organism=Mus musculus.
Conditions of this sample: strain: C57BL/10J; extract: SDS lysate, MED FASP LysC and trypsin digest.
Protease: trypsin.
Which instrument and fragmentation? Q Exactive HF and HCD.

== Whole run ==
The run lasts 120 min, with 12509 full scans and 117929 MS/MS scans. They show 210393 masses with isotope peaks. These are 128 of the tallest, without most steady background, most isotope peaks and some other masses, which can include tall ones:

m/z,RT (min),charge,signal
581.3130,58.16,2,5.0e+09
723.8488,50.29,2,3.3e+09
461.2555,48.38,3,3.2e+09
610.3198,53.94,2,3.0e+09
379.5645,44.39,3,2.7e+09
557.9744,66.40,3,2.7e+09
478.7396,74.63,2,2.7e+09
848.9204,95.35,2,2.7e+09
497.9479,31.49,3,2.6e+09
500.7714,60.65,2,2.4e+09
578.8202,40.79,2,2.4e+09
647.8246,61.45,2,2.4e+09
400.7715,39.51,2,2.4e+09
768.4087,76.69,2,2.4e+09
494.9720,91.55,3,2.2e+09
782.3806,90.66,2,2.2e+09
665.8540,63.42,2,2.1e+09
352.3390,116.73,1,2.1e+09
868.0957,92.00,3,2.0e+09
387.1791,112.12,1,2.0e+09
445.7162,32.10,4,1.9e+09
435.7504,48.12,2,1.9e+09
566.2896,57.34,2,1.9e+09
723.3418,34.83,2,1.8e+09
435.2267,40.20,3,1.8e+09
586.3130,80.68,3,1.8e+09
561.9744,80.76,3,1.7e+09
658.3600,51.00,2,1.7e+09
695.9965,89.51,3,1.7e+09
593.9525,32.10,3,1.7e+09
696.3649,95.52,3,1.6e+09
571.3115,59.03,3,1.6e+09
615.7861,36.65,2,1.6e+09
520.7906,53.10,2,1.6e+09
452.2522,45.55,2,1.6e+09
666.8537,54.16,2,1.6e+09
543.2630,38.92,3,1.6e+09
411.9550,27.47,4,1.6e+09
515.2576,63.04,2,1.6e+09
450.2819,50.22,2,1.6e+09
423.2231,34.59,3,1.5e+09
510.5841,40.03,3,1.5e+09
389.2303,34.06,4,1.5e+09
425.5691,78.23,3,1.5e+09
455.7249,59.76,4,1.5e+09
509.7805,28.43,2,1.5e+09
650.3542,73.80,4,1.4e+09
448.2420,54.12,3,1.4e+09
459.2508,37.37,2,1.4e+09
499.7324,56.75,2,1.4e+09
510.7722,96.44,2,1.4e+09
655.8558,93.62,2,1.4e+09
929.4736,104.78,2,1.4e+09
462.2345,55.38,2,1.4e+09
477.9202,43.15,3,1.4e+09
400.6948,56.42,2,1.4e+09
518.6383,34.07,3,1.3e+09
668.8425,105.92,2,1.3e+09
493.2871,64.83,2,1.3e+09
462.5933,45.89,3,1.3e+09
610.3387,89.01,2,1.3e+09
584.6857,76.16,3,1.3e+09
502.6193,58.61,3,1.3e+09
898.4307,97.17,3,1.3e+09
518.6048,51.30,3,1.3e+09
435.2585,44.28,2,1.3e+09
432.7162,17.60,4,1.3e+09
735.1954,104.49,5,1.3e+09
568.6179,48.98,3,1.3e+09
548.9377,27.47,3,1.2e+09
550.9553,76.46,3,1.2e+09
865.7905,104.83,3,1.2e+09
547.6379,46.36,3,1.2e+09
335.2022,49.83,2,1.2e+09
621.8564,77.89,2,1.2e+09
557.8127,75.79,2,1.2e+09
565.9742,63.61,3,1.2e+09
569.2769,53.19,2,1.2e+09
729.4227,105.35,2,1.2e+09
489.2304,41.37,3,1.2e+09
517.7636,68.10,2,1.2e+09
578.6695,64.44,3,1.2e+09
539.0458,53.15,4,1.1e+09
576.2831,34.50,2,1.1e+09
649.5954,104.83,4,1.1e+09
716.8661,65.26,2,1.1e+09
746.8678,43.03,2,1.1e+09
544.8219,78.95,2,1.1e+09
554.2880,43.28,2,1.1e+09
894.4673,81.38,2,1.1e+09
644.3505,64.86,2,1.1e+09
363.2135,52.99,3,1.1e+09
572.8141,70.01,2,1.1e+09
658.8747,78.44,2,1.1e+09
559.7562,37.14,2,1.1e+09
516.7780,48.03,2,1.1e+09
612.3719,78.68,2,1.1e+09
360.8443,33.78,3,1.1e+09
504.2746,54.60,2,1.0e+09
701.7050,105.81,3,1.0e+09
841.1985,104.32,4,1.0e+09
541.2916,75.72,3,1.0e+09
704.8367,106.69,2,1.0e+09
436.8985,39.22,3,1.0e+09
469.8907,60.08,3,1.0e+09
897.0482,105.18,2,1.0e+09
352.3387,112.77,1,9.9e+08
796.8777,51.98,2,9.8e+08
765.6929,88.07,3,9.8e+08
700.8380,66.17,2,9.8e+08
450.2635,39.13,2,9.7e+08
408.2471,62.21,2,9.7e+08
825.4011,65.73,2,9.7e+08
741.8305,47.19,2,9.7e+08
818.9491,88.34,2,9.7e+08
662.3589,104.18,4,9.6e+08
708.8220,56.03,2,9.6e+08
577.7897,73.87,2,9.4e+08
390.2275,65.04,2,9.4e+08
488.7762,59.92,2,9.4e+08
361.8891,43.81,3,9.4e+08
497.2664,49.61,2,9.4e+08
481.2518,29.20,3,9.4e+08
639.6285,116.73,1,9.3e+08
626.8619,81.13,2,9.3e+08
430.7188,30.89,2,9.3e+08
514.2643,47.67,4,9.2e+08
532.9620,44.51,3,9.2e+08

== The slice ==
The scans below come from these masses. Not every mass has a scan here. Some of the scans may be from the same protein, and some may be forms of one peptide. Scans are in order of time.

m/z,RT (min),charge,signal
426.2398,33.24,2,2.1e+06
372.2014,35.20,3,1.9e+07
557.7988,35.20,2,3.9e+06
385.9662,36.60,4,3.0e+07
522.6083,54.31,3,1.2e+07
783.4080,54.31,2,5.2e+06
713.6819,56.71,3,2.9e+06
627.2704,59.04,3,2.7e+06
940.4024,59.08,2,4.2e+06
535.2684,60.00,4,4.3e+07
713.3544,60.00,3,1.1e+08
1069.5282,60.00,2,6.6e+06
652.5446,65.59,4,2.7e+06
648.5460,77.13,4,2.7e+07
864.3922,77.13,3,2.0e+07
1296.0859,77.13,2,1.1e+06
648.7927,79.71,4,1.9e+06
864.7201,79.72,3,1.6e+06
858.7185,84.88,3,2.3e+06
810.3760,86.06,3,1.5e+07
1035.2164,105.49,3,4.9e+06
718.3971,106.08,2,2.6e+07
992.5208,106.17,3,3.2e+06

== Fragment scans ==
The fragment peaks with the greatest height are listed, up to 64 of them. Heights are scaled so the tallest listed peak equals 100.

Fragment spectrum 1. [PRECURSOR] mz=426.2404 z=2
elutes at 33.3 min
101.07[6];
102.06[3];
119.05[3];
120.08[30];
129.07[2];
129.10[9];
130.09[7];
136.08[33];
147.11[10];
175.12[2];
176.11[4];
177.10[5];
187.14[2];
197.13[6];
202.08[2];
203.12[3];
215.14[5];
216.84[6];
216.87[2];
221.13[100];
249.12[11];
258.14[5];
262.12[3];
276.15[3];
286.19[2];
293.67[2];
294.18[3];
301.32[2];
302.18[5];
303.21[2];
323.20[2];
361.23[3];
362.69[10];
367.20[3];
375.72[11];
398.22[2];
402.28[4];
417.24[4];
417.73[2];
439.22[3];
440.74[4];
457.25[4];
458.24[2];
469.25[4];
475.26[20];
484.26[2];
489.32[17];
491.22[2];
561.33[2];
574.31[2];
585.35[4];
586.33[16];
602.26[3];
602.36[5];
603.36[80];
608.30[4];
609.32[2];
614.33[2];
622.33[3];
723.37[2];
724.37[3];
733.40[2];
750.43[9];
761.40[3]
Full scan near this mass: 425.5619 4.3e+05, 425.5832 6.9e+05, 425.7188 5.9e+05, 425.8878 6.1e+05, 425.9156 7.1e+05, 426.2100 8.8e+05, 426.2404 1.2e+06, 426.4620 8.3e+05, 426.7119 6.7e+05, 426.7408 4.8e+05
Fragment annotation: y1+ +K at 147.11 | y2+ +R at 303.21 | y3+ +V at 402.28 | y5+ +NS at 603.36 | y5++ at 302.18 | y6+ +F at 750.43 | y6++ at 375.72 | b2+ +TF at 249.12 | y1-H2O+ at 129.10 | y1-NH3+ at 130.09 | y2-NH3+ at 286.19 | y5-H2O+ at 585.35 | y5-NH3+ at 586.33 | y5-NH3++ at 293.67 | y6-NH3+ at 733.40 | y6-NH3++ at 367.20 | a2+ at 221.13 | precursor-NH3++ at 417.73 | int NS at 202.08 | int FN at 262.12 | int NSVR at 457.25 | immonium F at 120.08
Putative peptide: TFNSVRK
Certainty: 99%

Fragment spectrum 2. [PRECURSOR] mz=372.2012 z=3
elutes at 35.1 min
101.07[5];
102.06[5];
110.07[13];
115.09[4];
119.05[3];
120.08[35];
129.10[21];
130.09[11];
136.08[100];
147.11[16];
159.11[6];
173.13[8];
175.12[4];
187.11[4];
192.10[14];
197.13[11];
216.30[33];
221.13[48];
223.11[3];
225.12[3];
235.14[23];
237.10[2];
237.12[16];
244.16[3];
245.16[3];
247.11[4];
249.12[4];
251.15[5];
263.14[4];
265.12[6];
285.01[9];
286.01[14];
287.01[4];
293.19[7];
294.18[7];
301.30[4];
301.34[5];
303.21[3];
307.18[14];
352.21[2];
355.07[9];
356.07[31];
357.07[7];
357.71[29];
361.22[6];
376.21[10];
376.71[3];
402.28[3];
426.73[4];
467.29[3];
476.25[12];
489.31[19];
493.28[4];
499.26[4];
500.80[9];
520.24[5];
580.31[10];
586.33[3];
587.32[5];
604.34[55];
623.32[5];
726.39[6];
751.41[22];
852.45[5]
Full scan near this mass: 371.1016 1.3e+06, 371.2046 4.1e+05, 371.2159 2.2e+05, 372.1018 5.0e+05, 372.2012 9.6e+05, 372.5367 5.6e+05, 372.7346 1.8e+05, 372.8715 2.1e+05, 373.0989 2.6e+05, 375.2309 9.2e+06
Against scan 1, this peptide measures about 263.12 Da heavier. Shared peaks include scan 1's y1+, y2+ and y3+.
Fragment annotation: y1+ +K at 147.11 | y2+ +R at 303.21 | y3+ +V at 402.28 | y4+ +S at 489.31 | y4++ at 245.16 | y5+ +N(+0.98) at 604.34 | y6+ +F at 751.41 | y6++ at 376.21 | y7+ +T at 852.45 | y7++ at 426.73 | b2+ +VY at 263.14 | y1-H2O+ at 129.10 | y1-NH3+ at 130.09 | y5-H2O+ at 586.33 | y5-NH3+ at 587.32 | y8-H2O++ at 499.26 | a2+ at 235.14 | int SV-CO at 159.11 | int SV at 187.11 | int TF-CO at 221.13 | int YT-CO at 237.12 | int YT-H2O at 247.11 | int TF at 249.12 | int YT at 265.12 | immonium F at 120.08 | immonium Y at 136.08
Putative peptide: VYTFN(+0.98)SVRK
Certainty: 99%

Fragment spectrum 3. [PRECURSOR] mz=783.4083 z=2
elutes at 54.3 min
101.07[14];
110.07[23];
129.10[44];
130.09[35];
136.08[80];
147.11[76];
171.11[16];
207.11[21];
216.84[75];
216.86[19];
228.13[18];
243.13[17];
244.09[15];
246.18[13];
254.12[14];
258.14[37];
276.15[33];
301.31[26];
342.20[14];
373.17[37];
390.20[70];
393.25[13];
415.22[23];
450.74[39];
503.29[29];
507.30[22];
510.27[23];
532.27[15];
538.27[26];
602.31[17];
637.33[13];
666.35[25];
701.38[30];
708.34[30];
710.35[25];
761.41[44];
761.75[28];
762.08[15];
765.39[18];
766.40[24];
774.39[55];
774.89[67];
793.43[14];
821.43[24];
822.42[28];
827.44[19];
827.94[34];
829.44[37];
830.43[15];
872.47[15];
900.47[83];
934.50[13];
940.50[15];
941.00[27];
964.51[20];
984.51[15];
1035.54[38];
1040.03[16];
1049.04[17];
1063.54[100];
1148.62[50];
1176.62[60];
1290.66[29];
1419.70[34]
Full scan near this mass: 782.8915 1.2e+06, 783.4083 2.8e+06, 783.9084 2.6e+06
Fragment annotation: y1+ +K at 147.11 | y2+ +E at 276.15 | y3+ +N at 390.20 | y4+ +I at 503.29 | y5+ +Y at 666.35 | y8+ +VQA at 964.51 | b5+ at 602.31 | b6+ +V at 701.38 | b7+ +Q at 829.44 | b7++ at 415.22 | b8+ +A at 900.47 | b8++ at 450.74 | b9+ +Y at 1063.54 | b9++ at 532.27 | b10+ +I at 1176.62 | b11+ +N at 1290.66 | b12+ +E at 1419.70 | b12++ at 710.35 | y1-H2O+ at 129.10 | y1-NH3+ at 130.09 | y2-H2O+ at 258.14 | y3-NH3+ at 373.17 | b2-NH3+ at 254.12 | b11-NH3++ at 637.33 | a8+ at 872.47 | a9+ at 1035.54 | a10+ at 1148.62 | precursor-H2O++ at 774.39 | precursor-NH3++ at 774.89 | int VQ at 228.13 | int NE at 244.09 | immonium Q at 101.07 | immonium Y at 136.08
Putative peptide: NRMTVVQAYINEK
Certainty: 99%

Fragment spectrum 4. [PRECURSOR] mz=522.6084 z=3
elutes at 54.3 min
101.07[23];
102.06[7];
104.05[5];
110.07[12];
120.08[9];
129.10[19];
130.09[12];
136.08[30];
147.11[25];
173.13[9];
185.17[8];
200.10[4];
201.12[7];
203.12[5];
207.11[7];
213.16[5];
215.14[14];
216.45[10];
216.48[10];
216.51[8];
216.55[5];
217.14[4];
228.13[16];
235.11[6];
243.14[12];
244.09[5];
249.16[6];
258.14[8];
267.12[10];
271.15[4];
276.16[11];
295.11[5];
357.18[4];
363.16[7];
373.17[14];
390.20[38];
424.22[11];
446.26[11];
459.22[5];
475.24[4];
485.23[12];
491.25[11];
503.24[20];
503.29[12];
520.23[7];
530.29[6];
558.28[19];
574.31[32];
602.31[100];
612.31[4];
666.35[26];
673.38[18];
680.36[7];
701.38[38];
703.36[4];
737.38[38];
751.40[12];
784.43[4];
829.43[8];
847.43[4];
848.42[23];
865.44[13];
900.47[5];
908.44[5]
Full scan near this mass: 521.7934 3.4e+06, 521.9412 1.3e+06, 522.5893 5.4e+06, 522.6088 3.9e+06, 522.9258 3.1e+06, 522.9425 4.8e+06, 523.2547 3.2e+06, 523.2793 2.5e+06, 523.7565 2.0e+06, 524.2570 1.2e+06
The same neutral mass as scan 3, in a different charge state and at about the same time. Recurring here: that scan's b5+, b6+, b7+, b8+, y1+, y2+, y3+ and y5+.
Fragment annotation: y1+ +K at 147.11 | y2+ +E at 276.16 | y3+ +N at 390.20 | y5+ +YI at 666.35 | y6+ +A at 737.38 | y7+ +Q at 865.44 | b2+ +NR at 271.15 | b4+ +MT at 503.24 | b5+ +V at 602.31 | b6+ +V at 701.38 | b7+ +Q at 829.43 | b8+ +A at 900.47 | y1-H2O+ at 129.10 | y1-NH3+ at 130.09 | y2-H2O+ at 258.14 | y3-NH3+ at 373.17 | y7-H2O+ at 847.43 | y7-NH3+ at 848.42 | y7-H2O++ at 424.22 | b4-H2O+ at 485.23 | a5+ at 574.31 | a6+ at 673.38 | int TV-CO at 173.13 | int QA at 200.10 | int TV at 201.12 | int AY-CO at 207.11 | int VQ at 228.13 | int AY at 235.11 | int NE at 244.09 | int INE at 357.18 | int QAY at 363.16 | immonium Q at 101.07 | immonium E at 102.06 | immonium M at 104.05 | immonium Y at 136.08
Putative peptide: NRMTVVQAYINEK
Certainty: 99%

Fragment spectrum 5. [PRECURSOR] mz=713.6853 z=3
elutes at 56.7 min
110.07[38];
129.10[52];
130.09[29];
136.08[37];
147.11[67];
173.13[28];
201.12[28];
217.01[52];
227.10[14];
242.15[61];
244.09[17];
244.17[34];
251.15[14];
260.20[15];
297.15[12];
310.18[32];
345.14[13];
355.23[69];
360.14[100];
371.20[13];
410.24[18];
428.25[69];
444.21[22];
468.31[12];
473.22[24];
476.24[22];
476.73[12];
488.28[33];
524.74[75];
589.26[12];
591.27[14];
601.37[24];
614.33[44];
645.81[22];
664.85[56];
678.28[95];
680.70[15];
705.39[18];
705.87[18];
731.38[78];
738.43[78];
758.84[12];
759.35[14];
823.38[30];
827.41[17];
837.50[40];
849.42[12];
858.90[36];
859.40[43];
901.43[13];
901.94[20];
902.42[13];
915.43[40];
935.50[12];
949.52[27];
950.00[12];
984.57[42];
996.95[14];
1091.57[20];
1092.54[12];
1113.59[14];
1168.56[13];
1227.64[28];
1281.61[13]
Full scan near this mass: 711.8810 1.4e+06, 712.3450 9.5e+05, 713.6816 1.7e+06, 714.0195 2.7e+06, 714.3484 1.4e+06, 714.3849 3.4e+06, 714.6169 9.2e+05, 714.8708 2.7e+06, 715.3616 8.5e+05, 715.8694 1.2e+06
Fragment annotation: y1+ +K at 147.11 | y2+ +Y at 310.18 | y9+ at 1091.57 | y12++ +VRN(+0.98) at 731.38 | b5+ at 678.28 | b8++ +VRN(+0.98) at 524.74 | b9++ +E at 589.26 | b10++ +I at 645.81 | b12++ +PE at 758.84 | b13++ +E at 823.38 | b14++ +A at 858.90 | b15++ +L at 915.43 | b16++ +Y at 996.95 | y1-H2O+ at 129.10 | y1-NH3+ at 130.09 | b6-H2O+ at 759.35 | immonium Y at 136.08 | b14++ iso1 at 859.40
Putative peptide: RDYQDVRN(+0.98)EIPEEALYK
Certainty: 98%

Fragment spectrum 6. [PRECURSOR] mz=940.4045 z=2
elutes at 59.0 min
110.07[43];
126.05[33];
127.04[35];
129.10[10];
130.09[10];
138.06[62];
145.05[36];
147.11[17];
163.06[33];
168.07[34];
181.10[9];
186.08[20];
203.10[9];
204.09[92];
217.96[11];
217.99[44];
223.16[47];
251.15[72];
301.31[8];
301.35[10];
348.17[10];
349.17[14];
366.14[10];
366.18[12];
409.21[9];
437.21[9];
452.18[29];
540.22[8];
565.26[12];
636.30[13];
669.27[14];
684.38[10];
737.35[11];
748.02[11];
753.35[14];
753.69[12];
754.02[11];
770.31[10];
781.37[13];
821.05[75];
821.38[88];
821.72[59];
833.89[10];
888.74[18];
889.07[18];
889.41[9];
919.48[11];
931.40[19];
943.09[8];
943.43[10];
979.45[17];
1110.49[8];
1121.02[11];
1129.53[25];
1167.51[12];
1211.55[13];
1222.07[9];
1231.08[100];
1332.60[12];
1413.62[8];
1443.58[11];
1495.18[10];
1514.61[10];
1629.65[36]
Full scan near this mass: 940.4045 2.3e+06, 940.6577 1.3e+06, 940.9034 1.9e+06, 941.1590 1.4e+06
Fragment annotation: y1+ +K at 147.11 | y3+ +SD at 349.17 | y4+ +C at 452.18 | y5+ +I at 565.26 | y6+ +A at 636.30 | y7+ +T at 737.35 | y10+ +GNA at 979.45 | y11+ +M at 1110.49 | y12+ +T at 1211.55 | y14+ +CE at 1443.58 | y15+ +A at 1514.61 | y16+ +D at 1629.65 | b2+ +HL at 251.15 | b3+ +D at 366.18 | b4+ +A at 437.21 | b5+ +C at 540.22 | b6+ +E at 669.27 | b7+ +T at 770.31 | y1-H2O+ at 129.10 | y1-NH3+ at 130.09 | b3-H2O+ at 348.17 | a2+ at 223.16 | precursor-H2O++ at 931.40 | immonium H at 110.07
Putative peptide: HLDACETMGNATAICSDK
Certainty: 99%

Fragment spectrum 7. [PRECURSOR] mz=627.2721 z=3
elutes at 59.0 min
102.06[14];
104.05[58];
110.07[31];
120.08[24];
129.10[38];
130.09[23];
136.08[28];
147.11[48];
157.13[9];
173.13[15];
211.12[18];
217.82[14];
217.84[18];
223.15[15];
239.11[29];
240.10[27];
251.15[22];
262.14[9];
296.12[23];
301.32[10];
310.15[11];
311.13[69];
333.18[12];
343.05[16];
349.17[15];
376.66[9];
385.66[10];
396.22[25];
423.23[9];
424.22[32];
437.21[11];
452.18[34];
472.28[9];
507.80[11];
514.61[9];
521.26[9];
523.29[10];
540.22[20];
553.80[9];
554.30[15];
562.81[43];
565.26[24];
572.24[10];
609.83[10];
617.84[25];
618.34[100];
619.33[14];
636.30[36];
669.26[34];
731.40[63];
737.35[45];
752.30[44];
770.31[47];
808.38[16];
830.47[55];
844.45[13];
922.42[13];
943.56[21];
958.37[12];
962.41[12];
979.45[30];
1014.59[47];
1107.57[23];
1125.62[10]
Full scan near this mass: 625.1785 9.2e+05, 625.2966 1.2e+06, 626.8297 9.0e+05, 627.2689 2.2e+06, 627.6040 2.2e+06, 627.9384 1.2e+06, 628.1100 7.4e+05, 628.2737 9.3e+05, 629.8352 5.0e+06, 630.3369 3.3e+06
Same neutral mass as scan 6, in a different charge state and at about the same time. The peaks in common include scan 6's b7+, y1+, y3+, y4+, y5+, y6+, y7+ and y10+.
Fragment annotation: y1+ +K at 147.11 | y2+ +D at 262.14 | y3+ +S at 349.17 | y4+ +C at 452.18 | y5+ +I at 565.26 | y6+ +A at 636.30 | y7+ +T at 737.35 | y8+ +A at 808.38 | y9+ +N at 922.42 | y10+ +G at 979.45 | b2+ +HL at 251.15 | b4+ +DA at 437.21 | b5+ +C at 540.22 | b6+ +E at 669.26 | b7+ +T at 770.31 | b7++ at 385.66 | b9+ +MG at 958.37 | b11++ +NA at 572.24 | y1-H2O+ at 129.10 | y1-NH3+ at 130.09 | b7-H2O+ at 752.30 | b7-H2O++ at 376.66 | a2+ at 223.15 | immonium E at 102.06 | immonium M at 104.05 | immonium H at 110.07
Putative peptide: HLDACETMGNATAICSDK
Certainty: 99%

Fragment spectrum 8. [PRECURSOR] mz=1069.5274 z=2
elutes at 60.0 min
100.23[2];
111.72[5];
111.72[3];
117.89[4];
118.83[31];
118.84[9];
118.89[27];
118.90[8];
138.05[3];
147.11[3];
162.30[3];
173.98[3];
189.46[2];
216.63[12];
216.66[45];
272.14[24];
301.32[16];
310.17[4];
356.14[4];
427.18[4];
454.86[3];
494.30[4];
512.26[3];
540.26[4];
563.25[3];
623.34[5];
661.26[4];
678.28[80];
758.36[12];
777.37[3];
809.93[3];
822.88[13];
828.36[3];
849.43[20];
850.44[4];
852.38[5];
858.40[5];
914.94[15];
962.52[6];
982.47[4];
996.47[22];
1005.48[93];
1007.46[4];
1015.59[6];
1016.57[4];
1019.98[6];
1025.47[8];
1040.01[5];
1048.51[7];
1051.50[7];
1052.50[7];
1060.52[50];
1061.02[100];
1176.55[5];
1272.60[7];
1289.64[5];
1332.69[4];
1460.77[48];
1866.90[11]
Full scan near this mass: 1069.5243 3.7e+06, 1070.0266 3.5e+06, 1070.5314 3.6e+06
Against scan 5, the neutral mass is about 0.99 Da lighter. Recurring here: scan 5's b5+, y1+ and y2+. Shifted by that mass, divided by the ion's charge: scan 5's b12++ to 758.36, b13++ to 822.88, b14++ to 858.40, b15++ to 914.94, b16++ to 996.47.
Fragment annotation: y1+ +K at 147.11 | y2+ +Y at 310.17 | y4+ +AL at 494.30 | y5+ +E at 623.34 | y7+ +PE at 849.43 | y8+ +I at 962.52 | y12+ at 1460.77 | y15+ +YQD at 1866.90 | b2+ +RD at 272.14 | b4+ +YQ at 563.25 | b5+ +D at 678.28 | b9+ at 1176.55 | b10+ +I at 1289.64 | b12++ +PE at 758.36 | b13++ +E at 822.88 | b14++ +A at 858.40 | b15++ +L at 914.94 | b16++ +Y at 996.47 | y16-H2O++ at 982.47 | b5-NH3+ at 661.26 | b10-NH3+ at 1272.60 | precursor-H2O++ at 1060.52 | precursor-NH3++ at 1061.02 | int PEE at 356.14 | int PEEA at 427.18 | int PEEAL at 540.26
Putative peptide: RDYQDVRNEIPEEALYK
Certainty: 99%

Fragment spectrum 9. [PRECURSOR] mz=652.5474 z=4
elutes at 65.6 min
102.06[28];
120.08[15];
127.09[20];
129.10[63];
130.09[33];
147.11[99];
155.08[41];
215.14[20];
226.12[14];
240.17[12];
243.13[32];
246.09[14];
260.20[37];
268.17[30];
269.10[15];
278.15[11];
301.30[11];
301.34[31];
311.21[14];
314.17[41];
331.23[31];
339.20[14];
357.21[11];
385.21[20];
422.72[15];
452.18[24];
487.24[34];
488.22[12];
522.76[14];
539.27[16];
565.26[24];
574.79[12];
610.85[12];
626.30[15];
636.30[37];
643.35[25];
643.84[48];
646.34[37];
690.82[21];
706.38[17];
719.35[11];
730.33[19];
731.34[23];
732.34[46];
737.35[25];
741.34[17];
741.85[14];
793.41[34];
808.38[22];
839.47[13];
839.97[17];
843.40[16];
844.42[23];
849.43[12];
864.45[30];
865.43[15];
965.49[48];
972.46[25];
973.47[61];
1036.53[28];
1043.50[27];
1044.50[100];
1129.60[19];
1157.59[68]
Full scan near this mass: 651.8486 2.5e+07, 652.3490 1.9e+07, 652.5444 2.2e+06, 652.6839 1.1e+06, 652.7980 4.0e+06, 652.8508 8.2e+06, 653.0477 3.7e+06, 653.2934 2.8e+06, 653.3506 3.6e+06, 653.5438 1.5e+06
Relative to scan 7, this peptide measures about 727.37 Da heavier. Recurring here: scan 7's y1+, y4+, y5+, y6+, y7+ and y8+.
Fragment annotation: y1+ +K at 147.11 | y4+ +CSD at 452.18 | y5+ +I at 565.26 | y6+ +A at 636.30 | y7+ +T at 737.35 | y8+ +A at 808.38 | b7+ at 849.43 | b9++ +LD at 539.27 | b10++ +A at 574.79 | b11++ +C at 626.30 | b12++ +E at 690.82 | b13++ +T at 741.34 | y1-H2O+ at 129.10 | y1-NH3+ at 130.09 | y7-H2O+ at 719.35 | b13-H2O++ at 732.34 | int ATAI at 357.21 | immonium E at 102.06
Putative peptide: DNNLVRHLDACETM(+15.99)GNATAICSDK
Certainty: 99%
Probably mixed in: RDLSEELEALK/2 at m/z 651.85, with y2+ at 260.20 | y3+ at 331.23 | b6+ at 730.33 | b8+ at 972.46 | b9+ at 1043.50

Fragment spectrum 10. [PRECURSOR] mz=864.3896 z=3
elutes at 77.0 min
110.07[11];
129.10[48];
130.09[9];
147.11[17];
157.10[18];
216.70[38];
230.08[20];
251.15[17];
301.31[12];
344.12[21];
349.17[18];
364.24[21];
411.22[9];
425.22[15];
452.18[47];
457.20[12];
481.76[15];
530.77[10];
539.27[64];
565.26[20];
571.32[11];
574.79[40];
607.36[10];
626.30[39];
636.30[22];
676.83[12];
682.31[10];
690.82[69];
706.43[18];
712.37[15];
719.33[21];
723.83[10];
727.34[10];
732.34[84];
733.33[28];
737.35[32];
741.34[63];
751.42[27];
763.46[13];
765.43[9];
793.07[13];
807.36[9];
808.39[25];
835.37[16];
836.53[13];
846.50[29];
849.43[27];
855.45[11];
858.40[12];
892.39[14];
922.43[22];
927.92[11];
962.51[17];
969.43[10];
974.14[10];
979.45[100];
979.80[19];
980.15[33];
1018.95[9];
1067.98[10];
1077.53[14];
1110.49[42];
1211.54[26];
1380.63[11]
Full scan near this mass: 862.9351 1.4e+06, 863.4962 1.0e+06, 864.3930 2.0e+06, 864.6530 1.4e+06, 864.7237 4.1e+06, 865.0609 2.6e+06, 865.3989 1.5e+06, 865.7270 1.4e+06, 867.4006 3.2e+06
Relative to scan 9, this peptide measures about 16.01 Da lighter. Shared peaks include that scan's b12++, b13++, y1+, y4+, y5+, y6+, y7+ and y8+.
Fragment annotation: y1+ +K at 147.11 | y3+ +SD at 349.17 | y4+ +C at 452.18 | y5+ +I at 565.26 | y6+ +A at 636.30 | y7+ +T at 737.35 | y8+ +A at 808.39 | y9+ +N at 922.43 | y10+ +G at 979.45 | y11+ +M at 1110.49 | y12+ +T at 1211.54 | y20++ at 1067.98 | b2+ +DN at 230.08 | b3+ +N at 344.12 | b4+ +L at 457.20 | b6+ +VR at 712.37 | b7+ +H at 849.43 | b7++ at 425.22 | b8+ +L at 962.51 | b8++ at 481.76 | b9+ +D at 1077.53 | b9++ at 539.27 | b10++ +A at 574.79 | b11++ +C at 626.30 | b12+ +E at 1380.63 | b12++ at 690.82 | b13++ +T at 741.34 | b15++ +MG at 835.37 | b16++ +N at 892.39 | b17++ +A at 927.92 | y1-H2O+ at 129.10 | y1-NH3+ at 130.09 | y7-H2O+ at 719.33 | b9-NH3++ at 530.77 | b12-NH3++ at 682.31 | b13-H2O++ at 732.34 | b18-H2O++ at 969.43 | precursor-H2O+++ at 858.40 | int HL at 251.15 | immonium H at 110.07
Putative peptide: DNNLVRHLDACETMGNATAICSDK
Certainty: 99%

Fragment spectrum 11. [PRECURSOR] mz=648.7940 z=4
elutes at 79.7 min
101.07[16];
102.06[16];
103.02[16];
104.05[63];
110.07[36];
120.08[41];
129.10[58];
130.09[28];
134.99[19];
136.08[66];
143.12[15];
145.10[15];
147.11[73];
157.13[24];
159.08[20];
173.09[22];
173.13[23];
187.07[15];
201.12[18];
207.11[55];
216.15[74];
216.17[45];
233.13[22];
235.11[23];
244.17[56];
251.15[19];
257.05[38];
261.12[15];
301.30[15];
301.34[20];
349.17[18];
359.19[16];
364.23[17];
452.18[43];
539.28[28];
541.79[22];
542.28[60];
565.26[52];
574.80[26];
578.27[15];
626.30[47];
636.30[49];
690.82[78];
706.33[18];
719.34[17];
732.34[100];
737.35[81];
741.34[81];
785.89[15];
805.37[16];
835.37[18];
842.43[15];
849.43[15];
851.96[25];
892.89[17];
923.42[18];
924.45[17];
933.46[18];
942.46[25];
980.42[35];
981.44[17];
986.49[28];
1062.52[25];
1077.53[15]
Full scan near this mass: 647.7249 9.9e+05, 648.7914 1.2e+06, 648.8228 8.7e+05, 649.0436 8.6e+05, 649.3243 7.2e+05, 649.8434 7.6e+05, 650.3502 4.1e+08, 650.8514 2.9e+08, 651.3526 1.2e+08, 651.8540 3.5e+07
Against scan 10, this peptide measures about 1.00 Da heavier. The peaks in common include scan 10's b13++, b15++, y1+, y3+, y4+, y5+, y6+ and y7+. Moved by the same mass, divided by the ion's charge: that scan's b16++ to 892.89.
Fragment annotation: y1+ +K at 147.11 | y3+ +SD at 349.17 | y4+ +C at 452.18 | y5+ +I at 565.26 | y6+ +A at 636.30 | y7+ +T at 737.35 | b7+ at 849.43 | b9+ +LD at 1077.53 | b9++ at 539.28 | b10++ +A at 574.80 | b11++ +C at 626.30 | b12++ +E at 690.82 | b13++ +T at 741.34 | b15++ +MG at 835.37 | b16++ +N(+0.98) at 892.89 | y1-H2O+ at 129.10 | y1-NH3+ at 130.09 | y7-H2O+ at 719.34 | b13-H2O++ at 732.34 | int AT-CO at 145.10 | int DA-CO at 159.08 | int AT at 173.09 | int DA at 187.07 | int HL at 251.15 | immonium E at 102.06 | immonium M at 104.05 | immonium H at 110.07
Putative peptide: DNNLVRHLDACETMGN(+0.98)ATAICSDK
Certainty: 90%

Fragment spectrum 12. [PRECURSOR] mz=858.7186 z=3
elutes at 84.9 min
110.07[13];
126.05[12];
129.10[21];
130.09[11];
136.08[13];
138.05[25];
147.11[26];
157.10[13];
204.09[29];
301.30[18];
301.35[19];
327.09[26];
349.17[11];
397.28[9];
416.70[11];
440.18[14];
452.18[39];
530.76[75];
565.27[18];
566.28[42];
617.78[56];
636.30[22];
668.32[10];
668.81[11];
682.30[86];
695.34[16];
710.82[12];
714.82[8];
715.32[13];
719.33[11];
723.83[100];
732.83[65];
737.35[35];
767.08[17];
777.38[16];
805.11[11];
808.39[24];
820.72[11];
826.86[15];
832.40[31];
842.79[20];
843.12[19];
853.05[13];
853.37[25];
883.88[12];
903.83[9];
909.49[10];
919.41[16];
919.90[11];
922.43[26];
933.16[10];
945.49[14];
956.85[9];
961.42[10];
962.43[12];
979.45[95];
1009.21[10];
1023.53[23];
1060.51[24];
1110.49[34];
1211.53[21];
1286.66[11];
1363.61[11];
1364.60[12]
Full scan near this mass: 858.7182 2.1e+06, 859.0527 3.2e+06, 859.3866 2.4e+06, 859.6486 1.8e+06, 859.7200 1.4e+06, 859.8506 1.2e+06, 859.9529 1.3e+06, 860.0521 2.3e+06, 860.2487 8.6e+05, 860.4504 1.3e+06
Fragment annotation: y1+ +K at 147.11 | y3+ +SD at 349.17 | y4+ +C at 452.18 | y5+ +I at 565.27 | y6+ +A at 636.30 | y7+ +T at 737.35 | y8+ +A at 808.39 | y9+ +N at 922.43 | y10+ +G at 979.45 | y11+ +M at 1110.49 | y12+ +T at 1211.53 | b3+ +DN(-17.03)N at 327.09 | b4+ +L at 440.18 | b6+ +VR at 695.34 | b7+ +H at 832.40 | b7++ at 416.70 | b8+ +L at 945.49 | b9+ +D at 1060.51 | b9++ at 530.76 | b10++ +A at 566.28 | b11++ +C at 617.78 | b12+ +E at 1363.61 | b12++ at 682.30 | b13++ +T at 732.83 | b15++ +MG at 826.86 | b16++ +N at 883.88 | b17++ +A at 919.41 | y1-H2O+ at 129.10 | y1-NH3+ at 130.09 | y7-H2O+ at 719.33 | y10-NH3+ at 962.43 | b13-H2O++ at 723.83 | precursor-NH3+++ at 853.05 | immonium H at 110.07 | precursor-NH3+++ iso1 at 853.37 | b12+ iso1 at 1364.60
Putative peptide: DN(-17.03)NLVRHLDACETMGNATAICSDK
Certainty: 35%
Close rivals: DNN(-17.03)LVRHLDACETMGNATAICSDK 35%
Localization is not certain.

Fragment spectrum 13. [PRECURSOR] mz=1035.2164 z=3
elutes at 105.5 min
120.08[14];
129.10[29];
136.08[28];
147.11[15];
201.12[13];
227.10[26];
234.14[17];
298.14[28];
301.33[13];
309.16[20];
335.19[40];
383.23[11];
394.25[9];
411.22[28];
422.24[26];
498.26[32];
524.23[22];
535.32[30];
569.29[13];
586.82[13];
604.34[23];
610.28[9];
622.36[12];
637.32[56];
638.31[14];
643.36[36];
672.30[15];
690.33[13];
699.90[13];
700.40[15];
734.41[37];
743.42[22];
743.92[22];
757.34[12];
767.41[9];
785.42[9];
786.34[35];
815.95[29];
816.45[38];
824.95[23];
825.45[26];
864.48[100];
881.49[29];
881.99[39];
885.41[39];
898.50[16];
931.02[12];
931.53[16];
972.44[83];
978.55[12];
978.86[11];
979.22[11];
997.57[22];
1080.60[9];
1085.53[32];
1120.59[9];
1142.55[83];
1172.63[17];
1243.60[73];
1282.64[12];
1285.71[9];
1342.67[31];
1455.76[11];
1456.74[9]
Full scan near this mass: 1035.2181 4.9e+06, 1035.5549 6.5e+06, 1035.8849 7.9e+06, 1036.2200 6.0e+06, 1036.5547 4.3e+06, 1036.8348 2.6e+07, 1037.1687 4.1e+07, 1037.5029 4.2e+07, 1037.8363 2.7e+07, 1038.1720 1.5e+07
Fragment annotation: y1+ +K at 147.11 | y2+ +S at 234.14 | y3+ +T at 335.19 | y4+ +Y at 498.26 | y5+ +A at 569.29 | y6+ +C at 672.30 | y7+ +N at 786.34 | y8+ +V at 885.41 | y9+ +S at 972.44 | y10+ +I at 1085.53 | y11+ +G at 1142.55 | y12+ +T at 1243.60 | y13+ +V at 1342.67 | y14+ +L at 1455.76 | y21++ at 1120.59 | b8+ at 864.48 | b11+ +PPN at 1172.63 | b11++ at 586.82 | b12+ +I at 1285.71 | b12++ at 643.36 | b13++ +L at 699.90 | b14++ +S at 743.42 | b15++ +Y at 824.95 | b16++ +L at 881.49 | b17++ +V at 931.02 | y1-H2O+ at 129.10 | b14-H2O++ at 734.41 | b15-H2O++ at 815.95 | int LS at 201.12 | int PE at 227.10 | int PEA at 298.14 | int PPN at 309.16 | int PEAI at 411.22 | int IPPN at 422.24 | int PEPEA at 524.23 | int PPNIL at 535.32 | int PPNILS at 622.36 | int PEPEAI at 637.32 | immonium Y at 136.08 | b13++ iso1 at 700.40 | b14++ iso1 at 743.92 | b15-H2O++ iso1 at 816.45 | b15++ iso1 at 825.45 | b16++ iso1 at 881.99 | b17++ iso1 at 931.53
Putative peptide: KVPEPEAIPPNILSYLVTGISVNCAYTSK
Certainty: 99%

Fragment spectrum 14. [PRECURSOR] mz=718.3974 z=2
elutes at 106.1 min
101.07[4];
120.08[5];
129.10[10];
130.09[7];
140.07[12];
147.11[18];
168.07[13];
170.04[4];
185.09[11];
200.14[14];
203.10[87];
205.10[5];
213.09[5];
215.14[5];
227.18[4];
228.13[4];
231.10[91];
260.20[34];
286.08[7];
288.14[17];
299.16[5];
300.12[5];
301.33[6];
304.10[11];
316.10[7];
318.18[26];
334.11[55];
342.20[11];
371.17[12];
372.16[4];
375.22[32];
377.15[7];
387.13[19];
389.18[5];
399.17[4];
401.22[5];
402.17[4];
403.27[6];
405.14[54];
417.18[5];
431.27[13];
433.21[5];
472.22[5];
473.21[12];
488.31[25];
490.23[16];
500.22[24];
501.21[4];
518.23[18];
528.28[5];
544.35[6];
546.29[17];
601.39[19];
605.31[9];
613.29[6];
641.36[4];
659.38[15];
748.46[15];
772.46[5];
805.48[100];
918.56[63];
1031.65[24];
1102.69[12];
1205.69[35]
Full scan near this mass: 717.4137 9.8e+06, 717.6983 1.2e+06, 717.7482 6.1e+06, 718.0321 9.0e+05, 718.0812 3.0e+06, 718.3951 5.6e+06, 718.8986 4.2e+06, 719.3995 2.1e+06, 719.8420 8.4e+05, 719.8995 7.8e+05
Fragment annotation: y1+ +K at 147.11 | y2+ +L at 260.20 | y3+ +D at 375.22 | y4+ +L at 488.31 | y5+ +L at 601.39 | y6+ +F at 748.46 | y7+ +G at 805.48 | y8+ +L at 918.56 | y9+ +L at 1031.65 | y10+ +A at 1102.69 | y11+ +C at 1205.69 | b2+ +TE at 231.10 | b3+ +C at 334.11 | b4+ +A at 405.14 | b5+ +L at 518.23 | y1-H2O+ at 129.10 | y1-NH3+ at 130.09 | b2-H2O+ at 213.09 | b3-H2O+ at 316.10 | b4-H2O+ at 387.13 | b5-H2O+ at 500.22 | a2+ at 203.10 | a4+ at 377.15 | a5+ at 490.23 | int GF at 205.10 | int LL at 227.18 | int ECA-H2O at 286.08 | int CAL at 288.14 | int ECA at 304.10 | int LGF at 318.18 | int LLD at 342.20 | int CALL at 401.22 | int ECAL at 417.18 | int LLGF at 431.27 | immonium F at 120.08
Putative peptide: TECALLGFLLDLK
Certainty: 99%

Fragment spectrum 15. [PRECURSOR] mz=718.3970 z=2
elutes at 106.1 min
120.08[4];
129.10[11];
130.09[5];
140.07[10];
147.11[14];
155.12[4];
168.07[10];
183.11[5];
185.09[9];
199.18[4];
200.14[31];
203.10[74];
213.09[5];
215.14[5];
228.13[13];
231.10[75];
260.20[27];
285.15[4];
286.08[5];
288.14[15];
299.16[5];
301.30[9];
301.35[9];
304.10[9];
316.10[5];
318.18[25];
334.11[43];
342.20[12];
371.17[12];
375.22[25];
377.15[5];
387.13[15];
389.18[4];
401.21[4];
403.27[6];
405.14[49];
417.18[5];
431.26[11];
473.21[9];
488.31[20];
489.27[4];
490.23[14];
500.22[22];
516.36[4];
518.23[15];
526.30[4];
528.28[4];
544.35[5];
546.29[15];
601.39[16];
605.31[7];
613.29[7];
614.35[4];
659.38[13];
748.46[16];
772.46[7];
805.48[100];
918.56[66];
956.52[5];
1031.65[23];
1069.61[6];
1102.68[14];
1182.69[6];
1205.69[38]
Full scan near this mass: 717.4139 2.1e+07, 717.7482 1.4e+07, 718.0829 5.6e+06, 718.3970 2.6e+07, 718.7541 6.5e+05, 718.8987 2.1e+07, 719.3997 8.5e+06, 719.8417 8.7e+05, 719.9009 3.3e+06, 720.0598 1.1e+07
Same precursor as scan 14 and at about the same time. The peaks in common include that scan's y4+, y5+, y6+, y7+, y8+, y9+, y10+ and y11+.
Fragment annotation: y1+ +K at 147.11 | y2+ +L at 260.20 | y3+ +D at 375.22 | y4+ +L at 488.31 | y5+ +L at 601.39 | y6+ +F at 748.46 | y7+ +G at 805.48 | y8+ +L at 918.56 | y9+ +L at 1031.65 | y10+ +A at 1102.68 | y11+ +C at 1205.69 | b2+ +TE at 231.10 | b3+ +C at 334.11 | b4+ +A at 405.14 | b5+ +L at 518.23 | y1-H2O+ at 129.10 | y1-NH3+ at 130.09 | b2-H2O+ at 213.09 | b3-H2O+ at 316.10 | b4-H2O+ at 387.13 | b5-H2O+ at 500.22 | a2+ at 203.10 | a4+ at 377.15 | a5+ at 490.23 | int ECA-H2O at 286.08 | int CAL at 288.14 | int ECA at 304.10 | int LGF at 318.18 | int LLD at 342.20 | int ECAL at 417.18 | int LLGF at 431.26 | int FLLD at 489.27 | immonium F at 120.08
Putative peptide: TECALLGFLLDLK
Certainty: 99%

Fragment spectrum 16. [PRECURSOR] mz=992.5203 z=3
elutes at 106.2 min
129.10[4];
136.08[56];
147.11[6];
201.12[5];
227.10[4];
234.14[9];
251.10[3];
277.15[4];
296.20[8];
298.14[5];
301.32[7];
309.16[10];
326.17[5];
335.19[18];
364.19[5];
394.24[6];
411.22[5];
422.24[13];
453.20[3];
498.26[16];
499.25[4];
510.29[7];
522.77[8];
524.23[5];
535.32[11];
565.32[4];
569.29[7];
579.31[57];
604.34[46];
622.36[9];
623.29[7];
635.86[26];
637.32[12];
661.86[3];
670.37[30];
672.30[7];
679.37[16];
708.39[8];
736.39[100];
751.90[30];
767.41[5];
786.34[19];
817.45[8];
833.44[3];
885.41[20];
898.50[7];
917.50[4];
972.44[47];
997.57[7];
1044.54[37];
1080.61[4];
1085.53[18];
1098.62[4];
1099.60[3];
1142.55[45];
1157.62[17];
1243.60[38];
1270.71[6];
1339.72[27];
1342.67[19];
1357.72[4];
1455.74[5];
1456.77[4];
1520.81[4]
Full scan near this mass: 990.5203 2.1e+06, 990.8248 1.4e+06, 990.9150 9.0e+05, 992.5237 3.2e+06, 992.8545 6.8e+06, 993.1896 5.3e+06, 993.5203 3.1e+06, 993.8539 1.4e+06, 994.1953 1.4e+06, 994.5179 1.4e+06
Relative to scan 13, the neutral mass is about 128.09 Da lighter. Shared peaks include that scan's y7+, y8+, y9+, y10+, y11+, y12+, y13+ and y14+. Moved by the same mass: that scan's b8+ to 736.39 (b7+ here), b11+ to 1044.54 (b10+ here), b12+ to 1157.62 (b11+ here).
Fragment annotation: y1+ +K at 147.11 | y2+ +S at 234.14 | y3+ +T at 335.19 | y4+ +Y at 498.26 | y5+ +A at 569.29 | y6+ +C at 672.30 | y7+ +N at 786.34 | y8+ +V at 885.41 | y9+ +S at 972.44 | y10+ +I at 1085.53 | y11+ +G at 1142.55 | y12+ +T at 1243.60 | y13+ +V at 1342.67 | y14+ +L at 1455.74 | b3+ +VPE at 326.17 | b7+ at 736.39 | b8+ +P at 833.44 | b10+ +PN at 1044.54 | b11+ +I at 1157.62 | b12+ +L at 1270.71 | b13+ +S at 1357.72 | b14+ +Y at 1520.81 | y1-H2O+ at 129.10 | b13-H2O+ at 1339.72 | a7+ at 708.39 | int LS at 201.12 | int PE at 227.10 | int SY at 251.10 | int YL at 277.15 | int PEA at 298.14 | int PPN at 309.16 | int LSY at 364.19 | int PEAI at 411.22 | int IPPN at 422.24 | int PEPE at 453.20 | int PEPEA at 524.23 | int PPNIL at 535.32 | int PPNILS at 622.36 | int PEPEAI at 637.32 | immonium Y at 136.08
Putative peptide: VPEPEAIPPNILSYLVTGISVNCAYTSK
Certainty: 95%

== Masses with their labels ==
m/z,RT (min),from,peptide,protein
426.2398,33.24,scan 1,TFNSVRK,Atp2b1 (or a close relative)
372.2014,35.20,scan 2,VYTFN(+0.98)SVRK,Atp2b1 (or a close relative)
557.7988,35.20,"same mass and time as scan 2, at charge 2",VYTFN(+0.98)SVRK,Atp2b1 (or a close relative)
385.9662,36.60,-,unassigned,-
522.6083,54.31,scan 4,NRMTVVQAYINEK,Atp2b1
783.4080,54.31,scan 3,NRMTVVQAYINEK,Atp2b1
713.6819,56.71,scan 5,RDYQDVRN(+0.98)EIPEEALYK,Atp2b1
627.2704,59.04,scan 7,HLDACETMGNATAICSDK,Atp2b1 (or a close relative)
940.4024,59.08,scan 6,HLDACETMGNATAICSDK,Atp2b1 (or a close relative)
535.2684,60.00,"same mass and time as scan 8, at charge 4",RDYQDVRNEIPEEALYK,Atp2b1
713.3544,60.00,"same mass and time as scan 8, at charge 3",RDYQDVRNEIPEEALYK,Atp2b1
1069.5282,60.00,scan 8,RDYQDVRNEIPEEALYK,Atp2b1
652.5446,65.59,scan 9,DNNLVRHLDACETM(+15.99)GNATAICSDK,Atp2b1 (or a close relative)
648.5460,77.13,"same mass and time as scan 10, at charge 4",DNNLVRHLDACETMGNATAICSDK,Atp2b1 (or a close relative)
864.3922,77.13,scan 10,DNNLVRHLDACETMGNATAICSDK,Atp2b1 (or a close relative)
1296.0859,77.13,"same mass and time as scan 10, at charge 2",DNNLVRHLDACETMGNATAICSDK,Atp2b1 (or a close relative)
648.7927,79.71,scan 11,DNNLVRHLDACETMGN(+0.98)ATAICSDK,Atp2b1 (or a close relative)
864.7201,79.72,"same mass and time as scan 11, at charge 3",DNNLVRHLDACETMGN(+0.98)ATAICSDK,Atp2b1 (or a close relative)
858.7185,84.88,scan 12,DN(-17.03)NLVRHLDACETMGNATAICSDK (only a guess),"Atp2b1 (or a close relative), if the peptide is right"
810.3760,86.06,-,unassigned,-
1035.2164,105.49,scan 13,KVPEPEAIPPNILSYLVTGISVNCAYTSK,Atp2b1
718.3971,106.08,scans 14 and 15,TECALLGFLLDLK,Atp2b1
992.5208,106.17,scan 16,VPEPEAIPPNILSYLVTGISVNCAYTSK,Atp2b1

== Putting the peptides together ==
- Scans 1, 2, 3, 4, 5, 6, 7, 8, 9, 10, 11, 13, 14, 15 and 16: 9 peptides of Plasma membrane calcium-transporting ATPase 1 (Atp2b1, G5E829). These scans cover residues 453-476, 483-495, 499-527 and 545-583 of its 1220 residues. 4 of the peptides could also come from a close relative. Scan 12 may belong here too.